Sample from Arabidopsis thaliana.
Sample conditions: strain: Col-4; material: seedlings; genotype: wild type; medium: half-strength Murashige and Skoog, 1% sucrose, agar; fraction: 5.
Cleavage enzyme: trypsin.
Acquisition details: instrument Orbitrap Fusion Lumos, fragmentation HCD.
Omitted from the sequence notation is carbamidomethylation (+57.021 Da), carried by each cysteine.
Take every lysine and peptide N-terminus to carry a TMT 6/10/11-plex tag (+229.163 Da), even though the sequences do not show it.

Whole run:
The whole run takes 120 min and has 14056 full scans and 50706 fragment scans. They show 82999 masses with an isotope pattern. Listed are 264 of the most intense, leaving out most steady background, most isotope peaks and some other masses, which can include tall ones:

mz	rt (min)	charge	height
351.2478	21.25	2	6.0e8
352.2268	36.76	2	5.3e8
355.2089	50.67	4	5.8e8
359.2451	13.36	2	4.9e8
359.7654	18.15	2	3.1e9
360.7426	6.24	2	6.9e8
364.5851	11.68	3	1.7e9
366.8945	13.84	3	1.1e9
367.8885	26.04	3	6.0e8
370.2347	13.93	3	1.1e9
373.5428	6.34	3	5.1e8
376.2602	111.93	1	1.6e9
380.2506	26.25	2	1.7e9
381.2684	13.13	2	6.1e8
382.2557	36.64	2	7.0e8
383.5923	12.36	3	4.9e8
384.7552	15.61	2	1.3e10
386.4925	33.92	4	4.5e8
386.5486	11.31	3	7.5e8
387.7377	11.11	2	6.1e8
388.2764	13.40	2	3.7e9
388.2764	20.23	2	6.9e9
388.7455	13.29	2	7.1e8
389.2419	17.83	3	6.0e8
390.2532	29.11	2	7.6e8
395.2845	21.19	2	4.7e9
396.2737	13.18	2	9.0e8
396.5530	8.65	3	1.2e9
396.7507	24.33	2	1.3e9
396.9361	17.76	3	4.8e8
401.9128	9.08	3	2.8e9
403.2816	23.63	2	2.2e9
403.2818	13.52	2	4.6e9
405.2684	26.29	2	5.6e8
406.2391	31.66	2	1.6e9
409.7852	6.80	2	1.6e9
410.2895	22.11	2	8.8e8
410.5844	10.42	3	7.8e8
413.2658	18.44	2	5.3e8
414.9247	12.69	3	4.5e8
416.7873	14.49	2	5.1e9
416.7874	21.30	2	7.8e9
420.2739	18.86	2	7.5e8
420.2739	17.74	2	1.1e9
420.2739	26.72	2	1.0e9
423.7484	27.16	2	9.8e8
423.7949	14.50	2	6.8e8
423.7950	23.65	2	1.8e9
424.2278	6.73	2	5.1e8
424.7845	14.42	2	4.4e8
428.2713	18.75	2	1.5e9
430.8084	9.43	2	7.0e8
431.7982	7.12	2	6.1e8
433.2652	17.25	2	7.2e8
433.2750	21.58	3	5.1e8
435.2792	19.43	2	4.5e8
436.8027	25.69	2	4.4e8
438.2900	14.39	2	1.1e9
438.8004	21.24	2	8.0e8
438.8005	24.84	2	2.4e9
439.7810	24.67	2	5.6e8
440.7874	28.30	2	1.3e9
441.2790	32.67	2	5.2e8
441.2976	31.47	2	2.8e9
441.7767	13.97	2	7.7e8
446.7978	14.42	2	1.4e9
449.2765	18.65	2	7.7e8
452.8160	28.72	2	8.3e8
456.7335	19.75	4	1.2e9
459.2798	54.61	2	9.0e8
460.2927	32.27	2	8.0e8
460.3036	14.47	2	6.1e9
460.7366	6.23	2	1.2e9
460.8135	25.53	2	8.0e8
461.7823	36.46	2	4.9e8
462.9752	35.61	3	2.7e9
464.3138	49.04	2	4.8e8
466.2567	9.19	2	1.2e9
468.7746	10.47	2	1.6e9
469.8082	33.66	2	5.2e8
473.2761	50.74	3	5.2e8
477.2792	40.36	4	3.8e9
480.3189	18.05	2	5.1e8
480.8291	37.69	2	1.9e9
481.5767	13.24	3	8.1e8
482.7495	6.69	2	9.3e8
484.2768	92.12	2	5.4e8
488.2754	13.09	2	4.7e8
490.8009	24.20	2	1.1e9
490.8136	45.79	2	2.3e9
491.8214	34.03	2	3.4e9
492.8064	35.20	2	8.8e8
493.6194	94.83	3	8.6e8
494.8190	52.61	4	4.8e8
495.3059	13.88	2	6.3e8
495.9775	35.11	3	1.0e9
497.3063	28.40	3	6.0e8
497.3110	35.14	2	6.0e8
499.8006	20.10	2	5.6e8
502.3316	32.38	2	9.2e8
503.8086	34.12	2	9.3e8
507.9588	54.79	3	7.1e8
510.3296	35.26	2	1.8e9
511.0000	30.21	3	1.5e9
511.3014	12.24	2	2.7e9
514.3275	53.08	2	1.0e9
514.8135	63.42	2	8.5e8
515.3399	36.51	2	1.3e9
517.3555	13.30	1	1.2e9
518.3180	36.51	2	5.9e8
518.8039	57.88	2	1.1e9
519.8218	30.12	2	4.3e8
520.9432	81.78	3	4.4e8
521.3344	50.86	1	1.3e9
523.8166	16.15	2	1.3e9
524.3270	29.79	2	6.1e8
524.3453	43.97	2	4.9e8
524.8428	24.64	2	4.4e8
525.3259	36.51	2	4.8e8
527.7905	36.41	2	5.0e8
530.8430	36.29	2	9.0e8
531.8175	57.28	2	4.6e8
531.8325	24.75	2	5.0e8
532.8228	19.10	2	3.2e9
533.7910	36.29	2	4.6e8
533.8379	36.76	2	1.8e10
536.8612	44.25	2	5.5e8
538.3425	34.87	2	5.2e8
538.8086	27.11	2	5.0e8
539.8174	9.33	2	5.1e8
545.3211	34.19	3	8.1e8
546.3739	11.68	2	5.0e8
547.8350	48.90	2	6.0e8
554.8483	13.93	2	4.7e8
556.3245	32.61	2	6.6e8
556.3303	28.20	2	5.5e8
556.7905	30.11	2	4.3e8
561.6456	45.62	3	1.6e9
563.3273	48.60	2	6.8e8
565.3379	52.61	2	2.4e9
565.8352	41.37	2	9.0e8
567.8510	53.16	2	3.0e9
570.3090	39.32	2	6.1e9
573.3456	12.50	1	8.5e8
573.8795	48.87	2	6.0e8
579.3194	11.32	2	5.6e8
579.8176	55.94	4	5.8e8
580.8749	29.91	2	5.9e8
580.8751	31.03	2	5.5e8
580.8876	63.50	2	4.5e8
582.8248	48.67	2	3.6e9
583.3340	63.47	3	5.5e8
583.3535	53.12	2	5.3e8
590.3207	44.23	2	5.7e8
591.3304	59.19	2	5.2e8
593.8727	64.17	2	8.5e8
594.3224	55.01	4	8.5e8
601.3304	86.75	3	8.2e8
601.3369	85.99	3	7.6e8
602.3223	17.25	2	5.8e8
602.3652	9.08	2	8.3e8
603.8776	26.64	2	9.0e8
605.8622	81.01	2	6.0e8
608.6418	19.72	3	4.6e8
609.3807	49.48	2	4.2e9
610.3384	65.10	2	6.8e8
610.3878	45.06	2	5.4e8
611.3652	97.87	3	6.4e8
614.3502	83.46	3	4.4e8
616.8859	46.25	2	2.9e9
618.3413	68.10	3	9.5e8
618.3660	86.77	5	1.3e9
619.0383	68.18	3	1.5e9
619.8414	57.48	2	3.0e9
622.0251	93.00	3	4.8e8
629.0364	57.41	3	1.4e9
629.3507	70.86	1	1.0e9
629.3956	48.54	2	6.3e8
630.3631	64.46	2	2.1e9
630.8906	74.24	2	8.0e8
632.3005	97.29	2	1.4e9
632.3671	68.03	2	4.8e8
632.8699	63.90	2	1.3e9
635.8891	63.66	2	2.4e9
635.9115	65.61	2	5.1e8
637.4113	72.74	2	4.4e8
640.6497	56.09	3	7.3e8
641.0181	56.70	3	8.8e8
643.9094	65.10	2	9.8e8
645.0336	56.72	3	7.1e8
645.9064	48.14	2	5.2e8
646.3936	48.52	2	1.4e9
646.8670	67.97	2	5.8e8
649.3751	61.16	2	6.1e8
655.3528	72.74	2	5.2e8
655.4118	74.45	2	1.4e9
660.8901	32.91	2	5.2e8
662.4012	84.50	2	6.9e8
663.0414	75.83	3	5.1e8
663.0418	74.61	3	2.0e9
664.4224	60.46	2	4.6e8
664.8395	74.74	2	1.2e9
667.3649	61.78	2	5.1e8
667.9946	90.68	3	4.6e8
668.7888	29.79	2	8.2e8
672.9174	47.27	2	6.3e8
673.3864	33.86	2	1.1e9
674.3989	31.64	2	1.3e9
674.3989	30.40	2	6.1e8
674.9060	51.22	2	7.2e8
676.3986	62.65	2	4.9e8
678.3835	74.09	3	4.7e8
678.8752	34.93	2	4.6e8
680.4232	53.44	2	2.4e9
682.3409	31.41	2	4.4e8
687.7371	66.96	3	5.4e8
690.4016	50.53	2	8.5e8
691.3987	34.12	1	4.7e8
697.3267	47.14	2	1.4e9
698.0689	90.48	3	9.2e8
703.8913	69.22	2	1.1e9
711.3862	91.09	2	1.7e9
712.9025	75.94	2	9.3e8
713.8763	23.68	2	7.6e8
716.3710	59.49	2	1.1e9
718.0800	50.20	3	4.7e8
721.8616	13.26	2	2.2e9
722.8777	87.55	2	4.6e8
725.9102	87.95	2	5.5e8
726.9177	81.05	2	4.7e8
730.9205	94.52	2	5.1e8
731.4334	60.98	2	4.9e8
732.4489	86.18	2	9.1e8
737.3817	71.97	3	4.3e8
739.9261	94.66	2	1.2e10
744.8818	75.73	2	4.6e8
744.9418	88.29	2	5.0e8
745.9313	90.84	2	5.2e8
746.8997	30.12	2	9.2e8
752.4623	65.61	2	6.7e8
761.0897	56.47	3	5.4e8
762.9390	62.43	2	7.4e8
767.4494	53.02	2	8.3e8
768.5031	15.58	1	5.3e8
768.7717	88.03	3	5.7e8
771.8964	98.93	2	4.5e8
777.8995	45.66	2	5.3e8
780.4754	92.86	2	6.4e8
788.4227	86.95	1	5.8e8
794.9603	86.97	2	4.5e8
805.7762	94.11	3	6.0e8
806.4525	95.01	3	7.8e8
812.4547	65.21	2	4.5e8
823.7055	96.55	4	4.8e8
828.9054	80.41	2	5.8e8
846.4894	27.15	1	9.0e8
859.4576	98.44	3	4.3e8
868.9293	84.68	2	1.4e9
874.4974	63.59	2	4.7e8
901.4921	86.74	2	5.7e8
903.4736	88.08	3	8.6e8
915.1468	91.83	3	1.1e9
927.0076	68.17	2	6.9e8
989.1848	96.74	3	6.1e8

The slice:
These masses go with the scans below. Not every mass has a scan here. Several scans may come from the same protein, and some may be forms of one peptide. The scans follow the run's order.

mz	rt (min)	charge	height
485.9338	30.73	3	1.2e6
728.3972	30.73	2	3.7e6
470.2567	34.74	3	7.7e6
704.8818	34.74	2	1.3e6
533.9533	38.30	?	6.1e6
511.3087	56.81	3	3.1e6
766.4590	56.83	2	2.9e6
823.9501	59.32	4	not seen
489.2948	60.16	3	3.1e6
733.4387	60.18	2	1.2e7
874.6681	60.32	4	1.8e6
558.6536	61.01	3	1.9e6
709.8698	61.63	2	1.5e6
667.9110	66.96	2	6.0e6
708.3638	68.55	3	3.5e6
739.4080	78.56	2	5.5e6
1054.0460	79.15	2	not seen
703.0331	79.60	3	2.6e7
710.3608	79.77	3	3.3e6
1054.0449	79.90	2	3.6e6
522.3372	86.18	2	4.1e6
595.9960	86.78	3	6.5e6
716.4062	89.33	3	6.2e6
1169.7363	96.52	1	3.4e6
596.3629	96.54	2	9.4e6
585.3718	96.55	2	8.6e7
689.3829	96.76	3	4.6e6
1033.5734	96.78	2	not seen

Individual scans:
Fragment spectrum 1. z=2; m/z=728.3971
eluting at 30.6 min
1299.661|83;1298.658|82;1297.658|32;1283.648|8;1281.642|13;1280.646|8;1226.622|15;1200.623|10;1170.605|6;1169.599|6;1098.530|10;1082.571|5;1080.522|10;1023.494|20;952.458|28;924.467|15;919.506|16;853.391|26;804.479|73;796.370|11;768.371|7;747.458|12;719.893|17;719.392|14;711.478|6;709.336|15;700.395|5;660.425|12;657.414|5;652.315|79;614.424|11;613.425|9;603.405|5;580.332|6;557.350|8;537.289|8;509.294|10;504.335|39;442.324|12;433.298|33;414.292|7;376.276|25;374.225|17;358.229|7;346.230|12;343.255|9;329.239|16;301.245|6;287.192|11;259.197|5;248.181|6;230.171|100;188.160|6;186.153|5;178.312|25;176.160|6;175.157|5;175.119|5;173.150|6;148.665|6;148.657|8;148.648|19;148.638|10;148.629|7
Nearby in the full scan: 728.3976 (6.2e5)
Fragment ions:
- cleaved tag, 230.171
- b4, 652.315
- y7, 804.479
- y3, 504.335
- y2, 433.298
- b8, 952.458
- b7, 853.391
- y1, 376.276
- b9, 1023.494
- p-H2O 2+ 13C, 719.893
- b2, 374.225
- y8, 919.506
- a8, 924.467
- b5, 709.336
- p-H2O 2+, 719.392
- y6, 747.458
- a2, 346.230
- y5, 660.425
- b1, 287.192
- b6, 796.370
- a3, 509.294
- b10, 1080.522
- b3, 537.289
- a6, 768.371
- y10 13C, 1170.605
- y10, 1169.599
- y9, 1082.571
- y4, 603.405
- a1, 259.197
Possible identities: {"GSYDGSGVAGK": 0.99}
From: Brefeldin A-inhibited guanine nucleotide-exchange protein 3 (BIG3, Q9LPC5)

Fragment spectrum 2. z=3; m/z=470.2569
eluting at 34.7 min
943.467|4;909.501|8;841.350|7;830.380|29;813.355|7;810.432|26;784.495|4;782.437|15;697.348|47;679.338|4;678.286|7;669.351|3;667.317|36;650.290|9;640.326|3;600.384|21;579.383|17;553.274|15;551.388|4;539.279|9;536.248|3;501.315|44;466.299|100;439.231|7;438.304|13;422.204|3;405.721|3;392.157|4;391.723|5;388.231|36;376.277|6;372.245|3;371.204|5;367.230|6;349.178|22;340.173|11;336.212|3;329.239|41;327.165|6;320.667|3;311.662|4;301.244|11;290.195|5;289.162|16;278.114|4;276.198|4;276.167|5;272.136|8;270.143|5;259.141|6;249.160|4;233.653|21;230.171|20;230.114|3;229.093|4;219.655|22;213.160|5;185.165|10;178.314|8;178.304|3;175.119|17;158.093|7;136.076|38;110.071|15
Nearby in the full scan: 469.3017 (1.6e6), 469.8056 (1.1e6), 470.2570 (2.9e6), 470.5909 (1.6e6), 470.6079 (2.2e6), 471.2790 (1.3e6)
Fragment ions:
- b2, 466.299
- b1, 329.239
- imm(Y), 136.076
- y5, 667.317
- y6, 830.380
- b2 2+, 233.653
- cleaved tag, 230.171
- y1, 175.119
- b3, 579.383
- imm(H), 110.071
- y4, 553.274
- a2, 438.304
- a1, 301.244
- y5-NH3, 650.290
- y3, 439.231
- y1-NH3, 158.093
- y6-NH3, 813.355
- y2-NH3, 259.141
- y2, 276.167
- b3 2+, 290.195
- a3, 551.388
- YN internal, 278.114
- y7, 943.467
- NN internal, 229.093
- YNN internal, 392.157
- y4-NH3, 536.248
- y3-NH3, 422.204
Possible identities: {"VHLYNNYTR": 0.99}
From: Pectate lyase (T26I12.20, Q9M3D5)
Looks chimeric with: HGDTGLVIVGGR, 3+, precursor 470.61. Ions: y3 289.162, y4 388.231, y5 501.315, b3 539.279, y6 600.384, b4 640.326, b5 697.348, b6 810.432, b7 909.501

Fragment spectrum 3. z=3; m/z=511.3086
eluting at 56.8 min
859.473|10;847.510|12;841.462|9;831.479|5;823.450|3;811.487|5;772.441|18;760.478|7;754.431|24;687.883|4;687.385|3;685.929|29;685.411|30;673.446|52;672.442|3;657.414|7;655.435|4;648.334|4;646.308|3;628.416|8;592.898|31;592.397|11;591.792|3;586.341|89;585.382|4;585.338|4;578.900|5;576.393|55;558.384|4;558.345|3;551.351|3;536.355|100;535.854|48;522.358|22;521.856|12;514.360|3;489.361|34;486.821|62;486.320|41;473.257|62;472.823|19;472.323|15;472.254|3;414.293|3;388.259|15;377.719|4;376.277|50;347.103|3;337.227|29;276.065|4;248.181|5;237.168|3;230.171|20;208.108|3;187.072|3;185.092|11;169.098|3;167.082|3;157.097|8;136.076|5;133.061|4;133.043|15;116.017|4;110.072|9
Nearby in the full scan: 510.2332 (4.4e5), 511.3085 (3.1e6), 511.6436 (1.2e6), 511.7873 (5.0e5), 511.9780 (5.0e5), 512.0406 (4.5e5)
Fragment ions:
- b4, 586.341
- b3, 473.257
- y3, 576.393
- y4, 673.446
- y1, 376.277
- y2, 489.361
- b5, 685.411
- y4 2+, 337.227
- b6-H2O, 754.431
- cleaved tag, 230.171
- b6, 772.441
- y6, 847.510
- SP internal, 185.092
- b7, 859.473
- b7-H2O, 841.462
- SP-CO internal, 157.097
- a5, 657.414
- y5, 760.478
- a7, 831.479
- y3-H2O, 558.384
- y4-H2O, 655.435
- SP-H2O internal, 167.082
- a4, 558.345
Possible identities: {"AGDLVSSPSLK": 0.99}
From: Nudix hydrolase 3 (NUDT3, Q8L831)

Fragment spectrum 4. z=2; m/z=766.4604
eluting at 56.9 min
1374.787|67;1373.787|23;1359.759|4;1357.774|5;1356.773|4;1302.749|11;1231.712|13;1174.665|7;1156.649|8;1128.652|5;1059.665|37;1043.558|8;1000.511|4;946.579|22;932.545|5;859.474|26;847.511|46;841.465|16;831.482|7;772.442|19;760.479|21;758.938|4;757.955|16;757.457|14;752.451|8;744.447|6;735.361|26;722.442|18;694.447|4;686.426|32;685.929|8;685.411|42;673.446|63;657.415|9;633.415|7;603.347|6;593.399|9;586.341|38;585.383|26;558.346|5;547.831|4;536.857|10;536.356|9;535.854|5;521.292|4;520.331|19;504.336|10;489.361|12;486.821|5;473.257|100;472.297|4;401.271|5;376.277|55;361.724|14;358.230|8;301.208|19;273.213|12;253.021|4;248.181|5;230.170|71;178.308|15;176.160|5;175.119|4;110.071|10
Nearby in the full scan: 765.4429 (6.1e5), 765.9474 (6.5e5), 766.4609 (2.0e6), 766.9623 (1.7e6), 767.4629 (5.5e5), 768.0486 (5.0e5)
The same neutral mass as scan 3, at another charge and at about the same time. The peaks in common include scan 3's b5, b6, b7, y1, y2, y4, y5 and y6.
Fragment ions:
- b3, 473.257
- cleaved tag, 230.170
- y4, 673.446
- y1, 376.277
- y6, 847.511
- b5, 685.411
- b4, 586.341
- y8, 1059.665
- b7, 859.474
- y7, 946.579
- y5, 760.479
- b6, 772.442
- b1, 301.208
- p-H2O 2+ 13C, 757.955
- b7-H2O, 841.465
- p-H2O 2+, 757.457
- y10, 1231.712
- y2, 489.361
- a1, 273.213
- a5, 657.415
- b10, 1156.649
- b2, 358.230
- b9, 1043.558
- a7, 831.482
- a6, 744.447
- a10, 1128.652
- a4, 558.346
Possible identities: {"AGDLVSSPSLK": 0.99}
From: Nudix hydrolase 3 (NUDT3, Q8L831)

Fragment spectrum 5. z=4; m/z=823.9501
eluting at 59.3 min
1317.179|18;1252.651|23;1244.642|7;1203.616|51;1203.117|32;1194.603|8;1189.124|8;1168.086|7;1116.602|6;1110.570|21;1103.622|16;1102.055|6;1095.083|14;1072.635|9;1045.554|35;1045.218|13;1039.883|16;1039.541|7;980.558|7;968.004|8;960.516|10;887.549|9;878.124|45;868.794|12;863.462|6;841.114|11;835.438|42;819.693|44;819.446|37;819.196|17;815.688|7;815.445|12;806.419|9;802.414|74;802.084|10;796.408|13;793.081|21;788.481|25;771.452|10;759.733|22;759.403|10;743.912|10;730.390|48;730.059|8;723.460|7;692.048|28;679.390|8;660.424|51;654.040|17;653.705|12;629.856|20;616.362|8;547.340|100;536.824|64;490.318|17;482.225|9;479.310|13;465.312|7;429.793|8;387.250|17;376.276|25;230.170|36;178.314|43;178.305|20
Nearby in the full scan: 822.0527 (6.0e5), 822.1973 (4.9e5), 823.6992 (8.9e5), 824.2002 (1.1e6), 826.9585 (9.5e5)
Fragment ions:
- y3, 547.340
- b16 3+, 802.414
- b6 2+, 536.824
- y4, 660.424
- b16 2+ 13C, 1203.616
- b14 3+, 730.390
- b18 3+, 878.124
- p-NH3 4+ 13C, 819.693
- b17 3+, 835.438
- p-NH3 4+, 819.446
- cleaved tag, 230.170
- b16 2+, 1203.117
- b13 3+, 692.048
- y5, 788.481
- y1, 376.276
- b17 2+, 1252.651
- b15 3+ 13C, 759.733
- y16 2+, 1110.570
- b8 2+, 629.856
- b12 3+ 13C, 654.040
- p-H2O 4+, 819.196
- b3 2+, 387.250
- y2, 490.318
- y8, 1103.622
- b14 2+, 1095.083
- b5 2+, 479.310
- b12 3+, 653.705
- y5-NH3, 771.452
- b10 2+, 743.912
- b15 3+, 759.403
- b6, 1072.635
- y6, 887.549
- b9 2+, 679.390
- y13 2+, 968.004
- b16-NH3 2+, 1194.603
- y17 2+, 1168.086
- y16-NH3 2+, 1102.055
Possible identities: {"KGELADGEVEKDDDSEVQIGNK as its M+1 isotope": 0.99}
From: Brefeldin A-inhibited guanine nucleotide-exchange protein 3 (BIG3, Q9LPC5)

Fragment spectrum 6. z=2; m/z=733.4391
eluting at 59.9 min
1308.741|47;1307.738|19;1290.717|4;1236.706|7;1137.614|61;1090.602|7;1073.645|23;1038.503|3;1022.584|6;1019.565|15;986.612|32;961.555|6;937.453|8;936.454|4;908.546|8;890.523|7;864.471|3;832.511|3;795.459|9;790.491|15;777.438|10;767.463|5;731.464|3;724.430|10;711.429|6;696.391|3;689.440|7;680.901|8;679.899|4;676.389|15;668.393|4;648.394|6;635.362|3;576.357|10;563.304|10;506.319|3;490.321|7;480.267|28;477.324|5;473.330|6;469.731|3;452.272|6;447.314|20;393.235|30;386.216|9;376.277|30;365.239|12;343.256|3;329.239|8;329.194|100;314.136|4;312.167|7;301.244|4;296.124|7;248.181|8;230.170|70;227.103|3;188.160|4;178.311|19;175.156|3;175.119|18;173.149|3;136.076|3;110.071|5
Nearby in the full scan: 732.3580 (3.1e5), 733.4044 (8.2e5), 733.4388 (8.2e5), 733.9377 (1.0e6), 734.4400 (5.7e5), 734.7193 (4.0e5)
Fragment ions:
- cleaved tag, 230.170
- y7, 986.612
- b1, 393.235
- y1, 376.277
- b2, 480.267
- y8, 1073.645
- y2, 447.314
- b7, 1019.565
- b4, 676.389
- y5, 790.491
- a1, 365.239
- y3, 576.357
- p-H2O 2+, 724.430
- b5, 777.438
- b8, 1090.602
- y4, 689.440
- b6, 890.523
- a2, 452.272
- a4, 648.394
- imm(Y), 136.076
Possible identities: {"YSPVTLEAK": 0.99}
From: Nudix hydrolase 3 (NUDT3, Q8L831)

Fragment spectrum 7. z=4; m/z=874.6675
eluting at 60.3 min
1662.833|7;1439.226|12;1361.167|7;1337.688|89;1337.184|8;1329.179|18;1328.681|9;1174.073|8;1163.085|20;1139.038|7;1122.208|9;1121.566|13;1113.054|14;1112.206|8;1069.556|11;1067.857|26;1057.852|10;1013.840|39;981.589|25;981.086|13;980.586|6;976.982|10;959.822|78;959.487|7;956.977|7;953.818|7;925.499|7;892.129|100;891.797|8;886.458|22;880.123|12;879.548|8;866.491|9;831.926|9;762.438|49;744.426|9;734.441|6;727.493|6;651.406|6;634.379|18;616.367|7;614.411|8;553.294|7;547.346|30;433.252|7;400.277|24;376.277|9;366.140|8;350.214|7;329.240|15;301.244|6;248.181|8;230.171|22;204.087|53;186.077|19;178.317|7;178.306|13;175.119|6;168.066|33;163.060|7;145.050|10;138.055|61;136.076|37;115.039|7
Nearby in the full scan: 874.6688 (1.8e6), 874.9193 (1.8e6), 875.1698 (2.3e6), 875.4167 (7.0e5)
Fragment ions: no assignments
Possible identities: not identified

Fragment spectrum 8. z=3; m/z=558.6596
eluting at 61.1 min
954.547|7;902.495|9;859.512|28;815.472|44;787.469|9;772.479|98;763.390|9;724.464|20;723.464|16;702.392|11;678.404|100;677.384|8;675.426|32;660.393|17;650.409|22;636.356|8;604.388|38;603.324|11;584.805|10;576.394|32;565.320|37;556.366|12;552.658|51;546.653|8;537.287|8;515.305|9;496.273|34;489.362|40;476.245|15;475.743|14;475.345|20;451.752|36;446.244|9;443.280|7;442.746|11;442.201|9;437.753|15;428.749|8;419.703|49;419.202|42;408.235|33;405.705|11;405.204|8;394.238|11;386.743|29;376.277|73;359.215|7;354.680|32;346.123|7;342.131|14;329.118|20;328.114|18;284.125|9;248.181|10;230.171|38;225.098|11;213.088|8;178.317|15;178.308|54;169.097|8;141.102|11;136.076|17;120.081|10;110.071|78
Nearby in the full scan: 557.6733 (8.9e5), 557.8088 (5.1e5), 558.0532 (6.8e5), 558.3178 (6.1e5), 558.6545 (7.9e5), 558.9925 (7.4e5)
Fragment ions:
- b4, 678.404
- y5, 772.479
- imm(H), 110.071
- y1, 376.277
- p-H2O 3+, 552.658
- b5, 815.472
- y2, 489.362
- y3, 604.388
- cleaved tag, 230.171
- b3, 565.320
- b6 2+, 451.752
- b5 2+, 408.235
- y4, 675.426
- y5 2+, 386.743
- y6, 859.512
- a4, 650.409
- b4-H2O, 660.393
- b6-H2O 2+, 442.746
- HS internal, 225.098
- PA-CO internal, 141.102
- imm(F), 120.081
- a5, 787.469
- PAD internal, 284.125
- b6, 902.495
- PA internal, 169.097
Possible identities: {"FTSLHSPADIK": 0.99}
From: Brefeldin A-inhibited guanine nucleotide-exchange protein 3 (BIG3, Q9LPC5) (or a close relative)
Looks chimeric with: DLGM(+15.99)TVLVSQVNR, 3+, precursor 559.65. Ions: b3 515.305, y5 603.324, y6 702.392, b5 763.390

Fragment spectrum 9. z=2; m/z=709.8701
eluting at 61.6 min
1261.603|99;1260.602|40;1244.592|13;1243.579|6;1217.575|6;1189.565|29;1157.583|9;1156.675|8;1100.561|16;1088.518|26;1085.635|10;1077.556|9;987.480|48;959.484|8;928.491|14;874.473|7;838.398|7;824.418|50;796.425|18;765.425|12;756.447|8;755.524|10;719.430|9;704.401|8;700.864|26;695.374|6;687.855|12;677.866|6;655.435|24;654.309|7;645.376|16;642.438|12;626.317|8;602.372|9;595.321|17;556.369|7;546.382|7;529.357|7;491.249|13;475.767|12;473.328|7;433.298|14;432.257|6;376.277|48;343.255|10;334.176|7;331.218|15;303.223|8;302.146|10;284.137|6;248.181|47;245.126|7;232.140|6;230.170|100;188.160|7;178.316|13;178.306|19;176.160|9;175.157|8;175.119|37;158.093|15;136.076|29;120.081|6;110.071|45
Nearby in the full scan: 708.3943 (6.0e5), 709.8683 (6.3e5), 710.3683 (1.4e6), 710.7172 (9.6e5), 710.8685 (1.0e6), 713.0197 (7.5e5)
Fragment ions:
- cleaved tag, 230.170
- b5, 824.418
- b6, 987.480
- y1, 175.119
- imm(Y), 136.076
- y9, 1088.518
- p-H2O 2+, 700.864
- a5, 796.425
- y5, 595.321
- b7, 1100.561
- b1, 331.218
- y1-NH3, 158.093
- y8, 928.491
- b2, 491.249
- y7, 765.425
- y3-NH3, 302.146
- b8, 1157.583
- a1, 303.223
- a3, 626.317
- a6, 959.484
- b3, 654.309
- YGI internal, 334.176
- y2-NH3, 245.126
- y4, 432.257
Possible identities: {"TCYGIYLGSR": 0.99}
From: Brefeldin A-inhibited guanine nucleotide-exchange protein 3 (BIG3, Q9LPC5)

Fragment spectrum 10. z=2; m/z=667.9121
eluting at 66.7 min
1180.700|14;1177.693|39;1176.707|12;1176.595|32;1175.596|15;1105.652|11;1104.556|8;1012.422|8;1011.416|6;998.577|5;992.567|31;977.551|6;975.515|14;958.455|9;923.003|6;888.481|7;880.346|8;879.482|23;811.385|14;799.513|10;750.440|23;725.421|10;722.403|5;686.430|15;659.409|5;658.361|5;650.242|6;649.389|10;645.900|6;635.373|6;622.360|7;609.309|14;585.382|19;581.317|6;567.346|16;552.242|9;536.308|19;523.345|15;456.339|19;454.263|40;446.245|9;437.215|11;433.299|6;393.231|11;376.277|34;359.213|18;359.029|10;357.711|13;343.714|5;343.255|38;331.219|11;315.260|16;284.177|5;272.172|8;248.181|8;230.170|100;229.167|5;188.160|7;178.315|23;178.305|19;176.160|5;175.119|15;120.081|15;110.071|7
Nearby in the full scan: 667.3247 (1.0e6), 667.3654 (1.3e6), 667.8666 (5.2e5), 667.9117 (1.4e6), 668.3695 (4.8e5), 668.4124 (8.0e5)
Fragment ions:
- cleaved tag, 230.170
- b1, 343.255
- y1, 376.277
- y6, 992.567
- y5, 879.482
- y4, 750.440
- y2, 536.308
- b3, 585.382
- b2, 456.339
- a1, 315.260
- b4, 686.430
- y3, 649.389
- b5, 799.513
Possible identities: {"LIETICK": 0.90, "LIETLCK": 0.05}
Leucine and isoleucine cannot be told apart here.
From: Brefeldin A-inhibited guanine nucleotide-exchange protein 3 (BIG3, Q9LPC5) (or a close relative)

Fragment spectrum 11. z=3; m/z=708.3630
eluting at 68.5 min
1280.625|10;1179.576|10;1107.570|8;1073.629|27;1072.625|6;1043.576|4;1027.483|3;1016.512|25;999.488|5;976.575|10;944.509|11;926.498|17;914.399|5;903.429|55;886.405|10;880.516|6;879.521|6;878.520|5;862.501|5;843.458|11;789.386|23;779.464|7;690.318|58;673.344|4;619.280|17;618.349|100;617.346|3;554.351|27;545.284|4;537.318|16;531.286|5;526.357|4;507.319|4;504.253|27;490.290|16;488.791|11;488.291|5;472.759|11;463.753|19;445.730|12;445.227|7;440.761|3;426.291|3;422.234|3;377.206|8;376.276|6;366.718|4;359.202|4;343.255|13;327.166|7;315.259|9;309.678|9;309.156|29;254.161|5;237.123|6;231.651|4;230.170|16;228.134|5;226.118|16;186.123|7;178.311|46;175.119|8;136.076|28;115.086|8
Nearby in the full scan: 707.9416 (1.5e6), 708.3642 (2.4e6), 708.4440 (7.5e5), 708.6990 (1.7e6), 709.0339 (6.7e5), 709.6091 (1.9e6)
Fragment ions:
- b3, 618.349
- y7, 690.318
- y9, 903.429
- PQT-H2O internal, 309.156
- imm(Y), 136.076
- y5, 504.253
- b3-CH4SO, 554.351
- y10, 1016.512
- y8, 789.386
- y6, 619.280
- b6-H2O, 926.498
- b2, 490.290
- cleaved tag, 230.170
- QP internal, 226.118
- b5, 843.458
- b6, 944.509
- y12, 1280.625
- y11, 1179.576
- y9-NH3, 886.405
- y1, 175.119
- b7, 1107.570
- b1, 377.206
- b5-CH4SO, 779.464
- PQT internal, 327.166
- b6-CH4SO, 880.516
- LN internal, 228.134
- y10-NH3, 999.488
- b7-CH4SO, 1043.576
- b2-CH4SO, 426.291
Possible identities: {"M(+15.99)IQPQTYLNVADNSGAR": 0.99}
From: Large ribosomal subunit protein uL14c (rpl14, P56792)

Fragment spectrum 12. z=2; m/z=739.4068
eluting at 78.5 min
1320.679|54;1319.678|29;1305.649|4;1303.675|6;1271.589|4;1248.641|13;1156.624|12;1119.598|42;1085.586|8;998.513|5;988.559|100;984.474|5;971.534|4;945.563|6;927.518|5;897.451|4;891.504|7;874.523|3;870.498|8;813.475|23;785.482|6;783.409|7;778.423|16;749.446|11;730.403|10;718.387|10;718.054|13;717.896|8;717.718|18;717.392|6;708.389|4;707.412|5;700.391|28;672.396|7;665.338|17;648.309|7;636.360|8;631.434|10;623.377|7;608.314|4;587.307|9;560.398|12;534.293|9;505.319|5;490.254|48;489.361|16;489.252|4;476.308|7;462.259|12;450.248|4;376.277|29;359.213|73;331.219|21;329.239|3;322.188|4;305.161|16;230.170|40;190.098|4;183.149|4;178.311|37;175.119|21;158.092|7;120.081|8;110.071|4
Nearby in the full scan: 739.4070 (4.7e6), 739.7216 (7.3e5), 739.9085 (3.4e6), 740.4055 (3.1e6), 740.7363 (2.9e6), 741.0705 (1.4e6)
Fragment ions:
- y10, 988.559
- b1, 359.213
- b2, 490.254
- y11, 1119.598
- cleaved tag, 230.170
- b4, 700.391
- b5, 813.475
- a1, 331.219
- y1, 175.119
- y7, 665.338
- y8, 778.423
- y2-NH3, 305.161
- a2, 462.259
- b10, 1156.624
- p-H2O 2+, 730.403
- b3, 587.307
- imm(F), 120.081
- b9, 1085.586
- b6, 870.498
- y9, 891.504
- a4, 672.396
- y7-NH3, 648.309
- y1-NH3, 158.092
- a5, 785.482
- b7, 927.518
- y4, 450.248
- y6, 608.314
- y10-NH3, 971.534
- y2, 322.188
Possible identities: {"EMPIIGGTGAFR": 0.99}
From: Dirigent protein 17 (DIR17, F4J4N3) (or a close relative)

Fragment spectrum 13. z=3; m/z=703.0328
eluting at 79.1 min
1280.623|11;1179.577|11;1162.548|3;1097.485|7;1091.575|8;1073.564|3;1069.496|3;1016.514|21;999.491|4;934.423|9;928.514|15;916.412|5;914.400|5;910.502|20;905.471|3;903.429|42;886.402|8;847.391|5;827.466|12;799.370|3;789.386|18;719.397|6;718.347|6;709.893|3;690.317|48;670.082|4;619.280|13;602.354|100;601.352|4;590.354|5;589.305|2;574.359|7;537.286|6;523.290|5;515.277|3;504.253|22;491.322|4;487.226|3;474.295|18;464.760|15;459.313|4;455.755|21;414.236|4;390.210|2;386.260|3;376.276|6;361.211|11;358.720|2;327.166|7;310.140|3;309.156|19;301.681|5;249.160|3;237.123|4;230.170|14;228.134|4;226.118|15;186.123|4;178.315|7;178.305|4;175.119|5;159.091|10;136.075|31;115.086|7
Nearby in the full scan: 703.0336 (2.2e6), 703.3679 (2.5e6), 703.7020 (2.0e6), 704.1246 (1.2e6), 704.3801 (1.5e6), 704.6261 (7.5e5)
Compared with scan 11, the neutral mass is about 15.99 Da lighter. Shared peaks include scan 11's y5, y6, y7, y8, y9, y10, y11 and y12. Moved by the same mass: scan 11's b1 to 361.211, b2 to 474.295, b3 to 602.354, b5 to 827.466, b6 to 928.514.
Fragment ions:
- b3, 602.354
- y7, 690.317
- y9, 903.429
- imm(Y), 136.075
- y5, 504.253
- y10, 1016.514
- b6-H2O, 910.502
- PQT-H2O internal, 309.156
- b2, 474.295
- y8, 789.386
- b6, 928.514
- QP internal, 226.118
- cleaved tag, 230.170
- y6, 619.280
- b5, 827.466
- y12, 1280.623
- b1, 361.211
- y11, 1179.577
- y9-NH3, 886.402
- b7, 1091.575
- a3, 574.359
- PQT internal, 327.166
- y1, 175.119
- y10-NH3, 999.491
- LN internal, 228.134
- y5-NH3, 487.226
- b7-H2O, 1073.564
- y11-NH3, 1162.548
- y4, 390.210
Possible identities: {"MIQPQTYLNVADNSGAR": 0.99}
From: Large ribosomal subunit protein uL14c (rpl14, P56792)

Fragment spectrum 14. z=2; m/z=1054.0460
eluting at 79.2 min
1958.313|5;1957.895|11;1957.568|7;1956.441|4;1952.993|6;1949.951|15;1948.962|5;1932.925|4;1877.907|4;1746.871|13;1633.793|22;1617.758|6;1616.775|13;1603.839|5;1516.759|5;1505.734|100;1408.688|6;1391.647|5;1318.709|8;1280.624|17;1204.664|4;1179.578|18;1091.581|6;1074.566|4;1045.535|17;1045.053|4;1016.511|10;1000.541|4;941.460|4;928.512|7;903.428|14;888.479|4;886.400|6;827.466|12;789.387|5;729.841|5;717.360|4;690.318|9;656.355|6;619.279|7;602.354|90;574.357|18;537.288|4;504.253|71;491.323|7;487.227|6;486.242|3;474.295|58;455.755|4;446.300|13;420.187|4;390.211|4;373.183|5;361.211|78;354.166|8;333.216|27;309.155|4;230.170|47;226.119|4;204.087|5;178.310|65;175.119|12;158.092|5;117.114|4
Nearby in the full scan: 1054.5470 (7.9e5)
Same neutral mass as scan 13, at another charge and at about the same time. Shared peaks include that scan's y5, y6, y7, y8, y9, y10, y11 and y12.
Fragment ions:
- y14, 1505.734
- b3, 602.354
- b1, 361.211
- y5, 504.253
- b2, 474.295
- cleaved tag, 230.170
- a1, 333.216
- y15, 1633.793
- y11, 1179.578
- a3, 574.357
- p-NH3 2+, 1045.535
- y12, 1280.624
- y9, 903.428
- y16, 1746.871
- y15-NH3, 1616.775
- a2, 446.300
- b5, 827.466
- y1, 175.119
- y10, 1016.511
- y7, 690.318
- b9, 1318.709
- b6, 928.512
- y6, 619.279
- b7, 1091.581
- y5-NH3, 487.227
- y9-NH3, 886.400
- y13, 1408.688
- b12, 1603.839
- y8, 789.387
- y1-NH3, 158.092
- y4-NH3, 373.183
- y13-NH3, 1391.647
- QP internal, 226.119
- b8, 1204.664
- PQTYLN internal, 717.360
- y4, 390.211
- y5-H2O, 486.242
Possible identities: {"MIQPQTYLNVADNSGAR": 0.99}
From: Large ribosomal subunit protein uL14c (rpl14, P56792)

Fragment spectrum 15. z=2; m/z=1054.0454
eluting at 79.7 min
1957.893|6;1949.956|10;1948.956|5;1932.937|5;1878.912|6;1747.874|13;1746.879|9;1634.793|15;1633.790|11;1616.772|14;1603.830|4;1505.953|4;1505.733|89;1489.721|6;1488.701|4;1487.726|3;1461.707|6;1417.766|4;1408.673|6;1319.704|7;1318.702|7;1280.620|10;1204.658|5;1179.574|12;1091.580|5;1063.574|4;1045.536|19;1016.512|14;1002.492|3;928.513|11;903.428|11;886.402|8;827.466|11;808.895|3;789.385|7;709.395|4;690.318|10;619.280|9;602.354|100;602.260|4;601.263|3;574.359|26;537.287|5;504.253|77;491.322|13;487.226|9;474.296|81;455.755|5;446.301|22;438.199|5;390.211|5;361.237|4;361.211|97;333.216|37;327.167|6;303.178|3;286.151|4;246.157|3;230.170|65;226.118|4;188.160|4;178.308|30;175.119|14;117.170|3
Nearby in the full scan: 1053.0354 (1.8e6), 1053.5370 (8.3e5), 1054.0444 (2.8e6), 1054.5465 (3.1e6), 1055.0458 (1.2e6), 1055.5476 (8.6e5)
Same neutral mass as scan 13, at another charge. The peaks in common include that scan's y5, y6, y7, y8, y9, y10, y11 and y12.
Fragment ions:
- b3, 602.354
- b1, 361.211
- y14, 1505.733
- b2, 474.296
- y5, 504.253
- cleaved tag, 230.170
- a1, 333.216
- a3, 574.359
- a2, 446.301
- p-NH3 2+, 1045.536
- y15 13C, 1634.793
- y10, 1016.512
- y15-NH3, 1616.772
- y1, 175.119
- y16 13C, 1747.874
- y11, 1179.574
- y9, 903.428
- y15, 1633.790
- b5, 827.466
- b6, 928.513
- y7, 690.318
- y12, 1280.620
- y16, 1746.879
- y6, 619.280
- y5-NH3, 487.226
- y9-NH3, 886.402
- b9 13C, 1319.704
- b9, 1318.702
- y8, 789.385
- y13, 1408.673
- PQT internal, 327.167
- b7, 1091.580
- y4, 390.211
- b8, 1204.658
- QP internal, 226.118
- b12, 1603.830
- y14-NH3, 1488.701
- y3-NH3, 286.151
- b10, 1417.766
- y6-NH3, 602.260
- a7, 1063.574
- y14-H2O, 1487.726
- y15-NH3 2+, 808.895
- y3, 303.178
- y2, 246.157
- y6-H2O, 601.263
Possible identities: {"MIQPQTYLNVADNSGAR": 0.99}
From: Large ribosomal subunit protein uL14c (rpl14, P56792)

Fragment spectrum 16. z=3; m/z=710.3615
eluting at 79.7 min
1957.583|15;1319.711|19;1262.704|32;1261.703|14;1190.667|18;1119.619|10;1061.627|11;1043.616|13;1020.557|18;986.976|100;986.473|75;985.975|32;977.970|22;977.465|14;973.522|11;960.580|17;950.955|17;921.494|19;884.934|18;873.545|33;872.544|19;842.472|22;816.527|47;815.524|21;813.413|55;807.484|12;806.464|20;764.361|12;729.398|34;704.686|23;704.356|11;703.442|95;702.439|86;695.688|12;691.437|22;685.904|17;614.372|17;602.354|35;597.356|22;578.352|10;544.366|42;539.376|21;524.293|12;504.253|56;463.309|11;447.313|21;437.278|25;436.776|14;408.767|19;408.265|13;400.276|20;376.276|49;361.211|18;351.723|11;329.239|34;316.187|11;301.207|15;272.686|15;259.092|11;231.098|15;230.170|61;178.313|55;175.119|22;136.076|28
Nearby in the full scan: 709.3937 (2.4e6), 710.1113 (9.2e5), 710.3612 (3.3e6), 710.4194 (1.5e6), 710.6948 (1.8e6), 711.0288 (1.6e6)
Fragment ions: no assignments
Possible identities: not identified

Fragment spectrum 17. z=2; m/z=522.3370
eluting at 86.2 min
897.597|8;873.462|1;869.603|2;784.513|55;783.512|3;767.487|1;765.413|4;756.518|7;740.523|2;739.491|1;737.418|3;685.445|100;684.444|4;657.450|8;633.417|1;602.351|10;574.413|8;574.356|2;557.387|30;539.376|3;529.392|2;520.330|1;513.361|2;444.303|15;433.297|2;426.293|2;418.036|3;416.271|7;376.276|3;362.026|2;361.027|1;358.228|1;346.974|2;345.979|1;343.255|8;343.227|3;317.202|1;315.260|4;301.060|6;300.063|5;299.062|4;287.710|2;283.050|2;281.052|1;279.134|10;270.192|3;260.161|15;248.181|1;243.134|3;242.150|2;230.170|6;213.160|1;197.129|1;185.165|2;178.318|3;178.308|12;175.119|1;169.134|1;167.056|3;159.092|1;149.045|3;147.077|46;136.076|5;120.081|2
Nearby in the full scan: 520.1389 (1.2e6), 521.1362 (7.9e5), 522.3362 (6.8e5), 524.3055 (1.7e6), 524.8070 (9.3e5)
Fragment ions:
- b4, 685.445
- b5, 784.513
- y1, 147.077
- b3, 557.387
- y2, 260.161
- b2, 444.303
- a4, 657.450
- b1, 343.255
- b6, 897.597
- a5, 756.518
- cleaved tag, 230.170
- a1, 315.260
- b3-H2O, 539.376
- y2-NH3, 243.134
- b2-H2O, 426.293
- a3, 529.392
- y2-H2O, 242.150
- a6, 869.603
- VL-CO internal, 185.165
- b5-NH3, 767.487
- VL internal, 213.160
Possible identities: {"ITLQVLQ": 0.90}
From: Uncharacterized protein F9G14_50 (F9G14_50, Q9LZ11)

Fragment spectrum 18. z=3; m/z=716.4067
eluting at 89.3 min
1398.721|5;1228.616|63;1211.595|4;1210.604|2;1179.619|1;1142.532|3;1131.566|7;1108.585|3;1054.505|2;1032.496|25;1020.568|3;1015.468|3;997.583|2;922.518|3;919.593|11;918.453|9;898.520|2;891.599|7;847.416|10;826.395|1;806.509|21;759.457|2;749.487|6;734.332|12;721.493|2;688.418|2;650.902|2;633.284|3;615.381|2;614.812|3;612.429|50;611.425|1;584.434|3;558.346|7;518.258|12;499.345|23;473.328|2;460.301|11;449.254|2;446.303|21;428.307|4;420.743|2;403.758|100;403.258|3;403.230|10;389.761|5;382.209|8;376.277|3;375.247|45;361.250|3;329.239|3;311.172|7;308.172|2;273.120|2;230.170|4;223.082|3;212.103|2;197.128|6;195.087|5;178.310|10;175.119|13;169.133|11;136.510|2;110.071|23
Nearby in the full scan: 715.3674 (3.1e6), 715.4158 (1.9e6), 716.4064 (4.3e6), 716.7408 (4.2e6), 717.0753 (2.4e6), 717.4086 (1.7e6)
Fragment ions:
- b6 2+, 403.758
- y11, 1228.616
- b4, 612.429
- b5 2+, 375.247
- y9, 1032.496
- imm(H), 110.071
- b3, 499.345
- b6, 806.509
- y1, 175.119
- y4, 518.258
- y6, 734.332
- b7 2+, 460.301
- PV-CO internal, 169.133
- b7, 919.593
- y7, 847.416
- y3, 403.230
- y8, 918.453
- PVNA internal, 382.209
- PVN internal, 311.172
- a7, 891.599
- y10, 1131.566
- b5, 749.487
- PV internal, 197.128
- HG internal, 195.087
- y13, 1398.721
- y11-NH3, 1211.595
- b2, 428.307
- cleaved tag, 230.170
- a4, 584.434
- y9-NH3, 1015.468
- b1, 329.239
- y11 2+, 614.812
- y5, 633.284
- b10 2+, 615.381
- b11 2+, 650.902
- a5, 721.493
- y11-H2O, 1210.604
- LHG internal, 308.172
- y2-NH3, 273.120
Possible identities: {"VVALHGIPVNAITDDIDR": 0.99}
From: Uncharacterized protein F9G14_50 (F9G14_50, Q9LZ11)

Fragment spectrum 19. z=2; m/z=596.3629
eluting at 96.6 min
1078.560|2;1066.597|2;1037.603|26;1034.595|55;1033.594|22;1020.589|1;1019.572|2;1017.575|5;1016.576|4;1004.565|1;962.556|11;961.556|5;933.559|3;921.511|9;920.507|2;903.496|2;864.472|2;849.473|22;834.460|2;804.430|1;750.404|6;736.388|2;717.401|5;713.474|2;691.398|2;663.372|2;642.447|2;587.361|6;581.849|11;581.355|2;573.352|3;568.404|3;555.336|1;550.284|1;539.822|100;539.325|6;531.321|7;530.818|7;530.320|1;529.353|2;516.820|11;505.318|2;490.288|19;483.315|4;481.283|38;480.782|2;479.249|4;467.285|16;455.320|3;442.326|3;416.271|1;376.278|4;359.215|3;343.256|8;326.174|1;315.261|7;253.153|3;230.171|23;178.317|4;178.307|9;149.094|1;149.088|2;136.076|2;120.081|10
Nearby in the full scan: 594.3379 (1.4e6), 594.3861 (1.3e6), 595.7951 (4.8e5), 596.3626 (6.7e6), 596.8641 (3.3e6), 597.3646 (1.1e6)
Fragment ions:
- cleaved tag, 230.171
- y8, 849.473
- b1, 343.256
- a1, 315.261
- y7, 750.404
- p-H2O 2+, 587.361
- b7, 961.556
- y4, 479.249
- b2, 442.326
- a7, 933.559
- y6, 663.372
- b5, 713.474
- b3, 529.353
- b4, 642.447
- y5, 550.284
Possible identities: {"IVSLAPEVL plus a sodium ion in place of a proton (+21.982 Da), site not determined": 0.40}
From: Large ribosomal subunit protein uL14c (rpl14, P56792), if the peptide is right

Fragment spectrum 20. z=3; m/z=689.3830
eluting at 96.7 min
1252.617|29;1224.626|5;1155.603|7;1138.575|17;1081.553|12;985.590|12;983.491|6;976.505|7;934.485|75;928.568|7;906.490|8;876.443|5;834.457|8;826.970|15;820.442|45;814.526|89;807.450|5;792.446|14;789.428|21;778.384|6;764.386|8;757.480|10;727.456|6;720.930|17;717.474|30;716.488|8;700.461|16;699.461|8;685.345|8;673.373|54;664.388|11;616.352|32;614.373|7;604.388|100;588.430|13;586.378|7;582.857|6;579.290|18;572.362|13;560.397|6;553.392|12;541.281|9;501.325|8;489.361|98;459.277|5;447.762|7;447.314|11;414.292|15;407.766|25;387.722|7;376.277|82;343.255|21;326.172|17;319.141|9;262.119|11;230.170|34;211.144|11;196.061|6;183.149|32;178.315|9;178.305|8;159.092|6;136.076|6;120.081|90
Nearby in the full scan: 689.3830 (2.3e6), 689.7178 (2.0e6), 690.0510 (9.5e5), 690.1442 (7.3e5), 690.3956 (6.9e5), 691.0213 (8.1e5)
Fragment ions:
- y3, 604.388
- y2, 489.361
- imm(F), 120.081
- y5, 814.526
- y1, 376.277
- b7, 934.485
- b5, 673.373
- b6, 820.442
- cleaved tag, 230.170
- b4, 616.352
- PI-CO internal, 183.149
- y4, 717.474
- b10, 1252.617
- y5 2+, 407.766
- b1, 343.255
- PID internal, 326.172
- b9, 1138.575
- b2, 414.292
- a6, 792.446
- b8, 1081.553
- y7, 985.590
- PI internal, 211.144
- FN internal, 262.119
- GFN internal, 319.141
- y4-H2O, 699.461
- b3, 501.325
- a7, 906.490
- y6, 928.568
- y3-H2O, 586.378
- a10, 1224.626
Possible identities: {"LASDGFNFGNPIDLK": 0.99}
From: Protein BASIC PENTACYSTEINE2 (BPC2, Q9LDE2)

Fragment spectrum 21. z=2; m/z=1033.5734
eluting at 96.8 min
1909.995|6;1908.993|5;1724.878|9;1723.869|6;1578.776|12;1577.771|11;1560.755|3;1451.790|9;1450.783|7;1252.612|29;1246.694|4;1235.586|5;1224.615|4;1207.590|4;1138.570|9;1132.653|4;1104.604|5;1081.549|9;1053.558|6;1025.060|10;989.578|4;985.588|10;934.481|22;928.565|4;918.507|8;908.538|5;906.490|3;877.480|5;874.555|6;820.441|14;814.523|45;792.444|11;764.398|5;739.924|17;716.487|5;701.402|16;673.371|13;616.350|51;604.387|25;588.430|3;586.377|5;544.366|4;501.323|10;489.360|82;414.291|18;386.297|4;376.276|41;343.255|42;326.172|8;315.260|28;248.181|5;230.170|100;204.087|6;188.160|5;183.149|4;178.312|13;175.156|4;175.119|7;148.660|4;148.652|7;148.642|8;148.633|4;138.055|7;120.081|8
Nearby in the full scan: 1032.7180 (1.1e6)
The same neutral mass as scan 20, in a different charge state and at about the same time. The peaks in common include scan 20's b9, b10, y1, y2, y3, y5, y6 and y7.
Fragment ions:
- cleaved tag, 230.170
- y2, 489.360
- b4, 616.350
- y5, 814.523
- b1, 343.255
- y1, 376.276
- b10, 1252.612
- a1, 315.260
- y3, 604.387
- b7, 934.481
- b2, 414.291
- b6, 820.441
- b5, 673.371
- b13 13C, 1578.776
- b13, 1577.771
- a6, 792.444
- y7, 985.588
- b3, 501.323
- p-NH3 2+, 1025.060
- y11 13C, 1451.790
- b8, 1081.549
- b9, 1138.570
- PID internal, 326.172
- imm(F), 120.081
- y11, 1450.783
- a8, 1053.558
- y3-H2O, 586.377
- b10-NH3, 1235.586
- a2, 386.297
- a10, 1224.615
- y8, 1132.653
- y6, 928.565
- y9, 1246.694
- b13-NH3, 1560.755
- a7, 906.490
Possible identities: {"LASDGFNFGNPIDLK": 0.99}
From: Protein BASIC PENTACYSTEINE2 (BPC2, Q9LDE2)

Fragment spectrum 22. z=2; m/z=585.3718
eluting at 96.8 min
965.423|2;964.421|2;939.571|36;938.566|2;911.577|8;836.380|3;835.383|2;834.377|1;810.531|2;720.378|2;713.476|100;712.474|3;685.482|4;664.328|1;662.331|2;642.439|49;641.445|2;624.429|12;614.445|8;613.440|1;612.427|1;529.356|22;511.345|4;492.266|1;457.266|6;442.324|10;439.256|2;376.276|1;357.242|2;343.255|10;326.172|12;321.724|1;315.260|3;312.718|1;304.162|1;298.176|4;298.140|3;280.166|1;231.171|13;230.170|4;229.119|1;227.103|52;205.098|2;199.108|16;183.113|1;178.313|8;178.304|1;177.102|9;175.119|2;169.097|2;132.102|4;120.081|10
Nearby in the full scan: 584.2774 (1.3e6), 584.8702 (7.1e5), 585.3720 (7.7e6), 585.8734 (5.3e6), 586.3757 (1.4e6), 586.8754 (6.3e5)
Fragment ions:
- b5, 713.476
- PE internal, 227.103
- b4, 642.439
- b7, 939.571
- b3, 529.356
- PE-CO internal, 199.108
- y2, 231.171
- b4-H2O, 624.429
- PEV internal, 326.172
- b1, 343.255
- b2, 442.324
- a7, 911.577
- a4, 614.445
- y4, 457.266
- b3-H2O, 511.345
- y1, 132.102
- cleaved tag, 230.170
- a5, 685.482
- a1, 315.260
- APE internal, 298.140
- y4-H2O, 439.256
- AP internal, 169.097
- b6, 810.531
- EV internal, 229.119
Possible identities: {"IVSLAPEVL": 0.99}
From: Large ribosomal subunit protein uL14c (rpl14, P56792)

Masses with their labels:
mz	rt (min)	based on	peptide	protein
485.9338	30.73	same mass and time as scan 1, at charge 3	GSYDGSGVAGK	BIG3
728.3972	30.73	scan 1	GSYDGSGVAGK	BIG3
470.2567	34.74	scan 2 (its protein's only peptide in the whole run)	VHLYNNYTR	T26I12.20 (rests on one peptide)
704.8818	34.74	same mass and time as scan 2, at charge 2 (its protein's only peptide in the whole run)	VHLYNNYTR	T26I12.20 (rests on one peptide)
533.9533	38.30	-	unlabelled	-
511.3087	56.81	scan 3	AGDLVSSPSLK	NUDT3
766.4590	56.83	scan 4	AGDLVSSPSLK	NUDT3
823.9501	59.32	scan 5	KGELADGEVEKDDDSEVQIGNK as its M+1 isotope	BIG3
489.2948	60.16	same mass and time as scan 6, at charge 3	YSPVTLEAK	NUDT3
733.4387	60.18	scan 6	YSPVTLEAK	NUDT3
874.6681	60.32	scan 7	unlabelled	-
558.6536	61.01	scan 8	FTSLHSPADIK	BIG3 (or a close relative)
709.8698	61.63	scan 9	TCYGIYLGSR	BIG3
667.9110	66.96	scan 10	LIETICK	BIG3 (or a close relative)
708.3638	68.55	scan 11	M(+15.99)IQPQTYLNVADNSGAR	rpl14
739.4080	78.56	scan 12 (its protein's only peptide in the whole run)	EMPIIGGTGAFR	DIR17 (or a close relative) (rests on one peptide)
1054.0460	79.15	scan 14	MIQPQTYLNVADNSGAR	rpl14
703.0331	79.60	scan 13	MIQPQTYLNVADNSGAR	rpl14
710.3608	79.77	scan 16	unlabelled	-
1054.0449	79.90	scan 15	MIQPQTYLNVADNSGAR	rpl14
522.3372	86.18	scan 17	ITLQVLQ	Uncharacterized protein F9G14_50 (Q9LZ11)
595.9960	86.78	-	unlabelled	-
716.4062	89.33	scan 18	VVALHGIPVNAITDDIDR	Uncharacterized protein F9G14_50 (Q9LZ11)
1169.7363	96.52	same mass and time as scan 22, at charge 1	IVSLAPEVL	rpl14
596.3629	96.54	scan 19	IVSLAPEVL and a sodium ion in place of a proton (+21.982 Da), position not fixed by the fragments (only a guess)	rpl14, if the peptide is right
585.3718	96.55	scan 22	IVSLAPEVL	rpl14
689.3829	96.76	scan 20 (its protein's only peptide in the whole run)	LASDGFNFGNPIDLK	BPC2 (rests on one peptide)
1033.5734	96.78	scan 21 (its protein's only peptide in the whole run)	LASDGFNFGNPIDLK	BPC2 (rests on one peptide)

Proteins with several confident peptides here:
- Scans 1, 5, 8, 9 and 10: 5 peptides of Brefeldin A-inhibited guanine nucleotide-exchange protein 3 (BIG3, Q9LPC5). These scans cover residues 132-138, 177-186, 314-335, 925-935 and 1026-1036 of its 1750 residues. 2 of the peptides could also come from a close relative.
- Scans 3, 4 and 6: 2 peptides of Nudix hydrolase 3 (NUDT3, Q8L831). These scans cover residues 204-212 and 409-419 of its 772 residues.
- Scans 11, 13, 14, 15 and 22: 2 peptides of Large ribosomal subunit protein uL14c (rpl14, P56792). These scans cover residues 1-17 and 114-122 of its 122 residues. Scan 19 may belong here too.
- Scans 17 and 18: 2 peptides of Uncharacterized protein F9G14_50 (F9G14_50, Q9LZ11). These scans cover residues 174-191 and 245-251 of its 251 residues.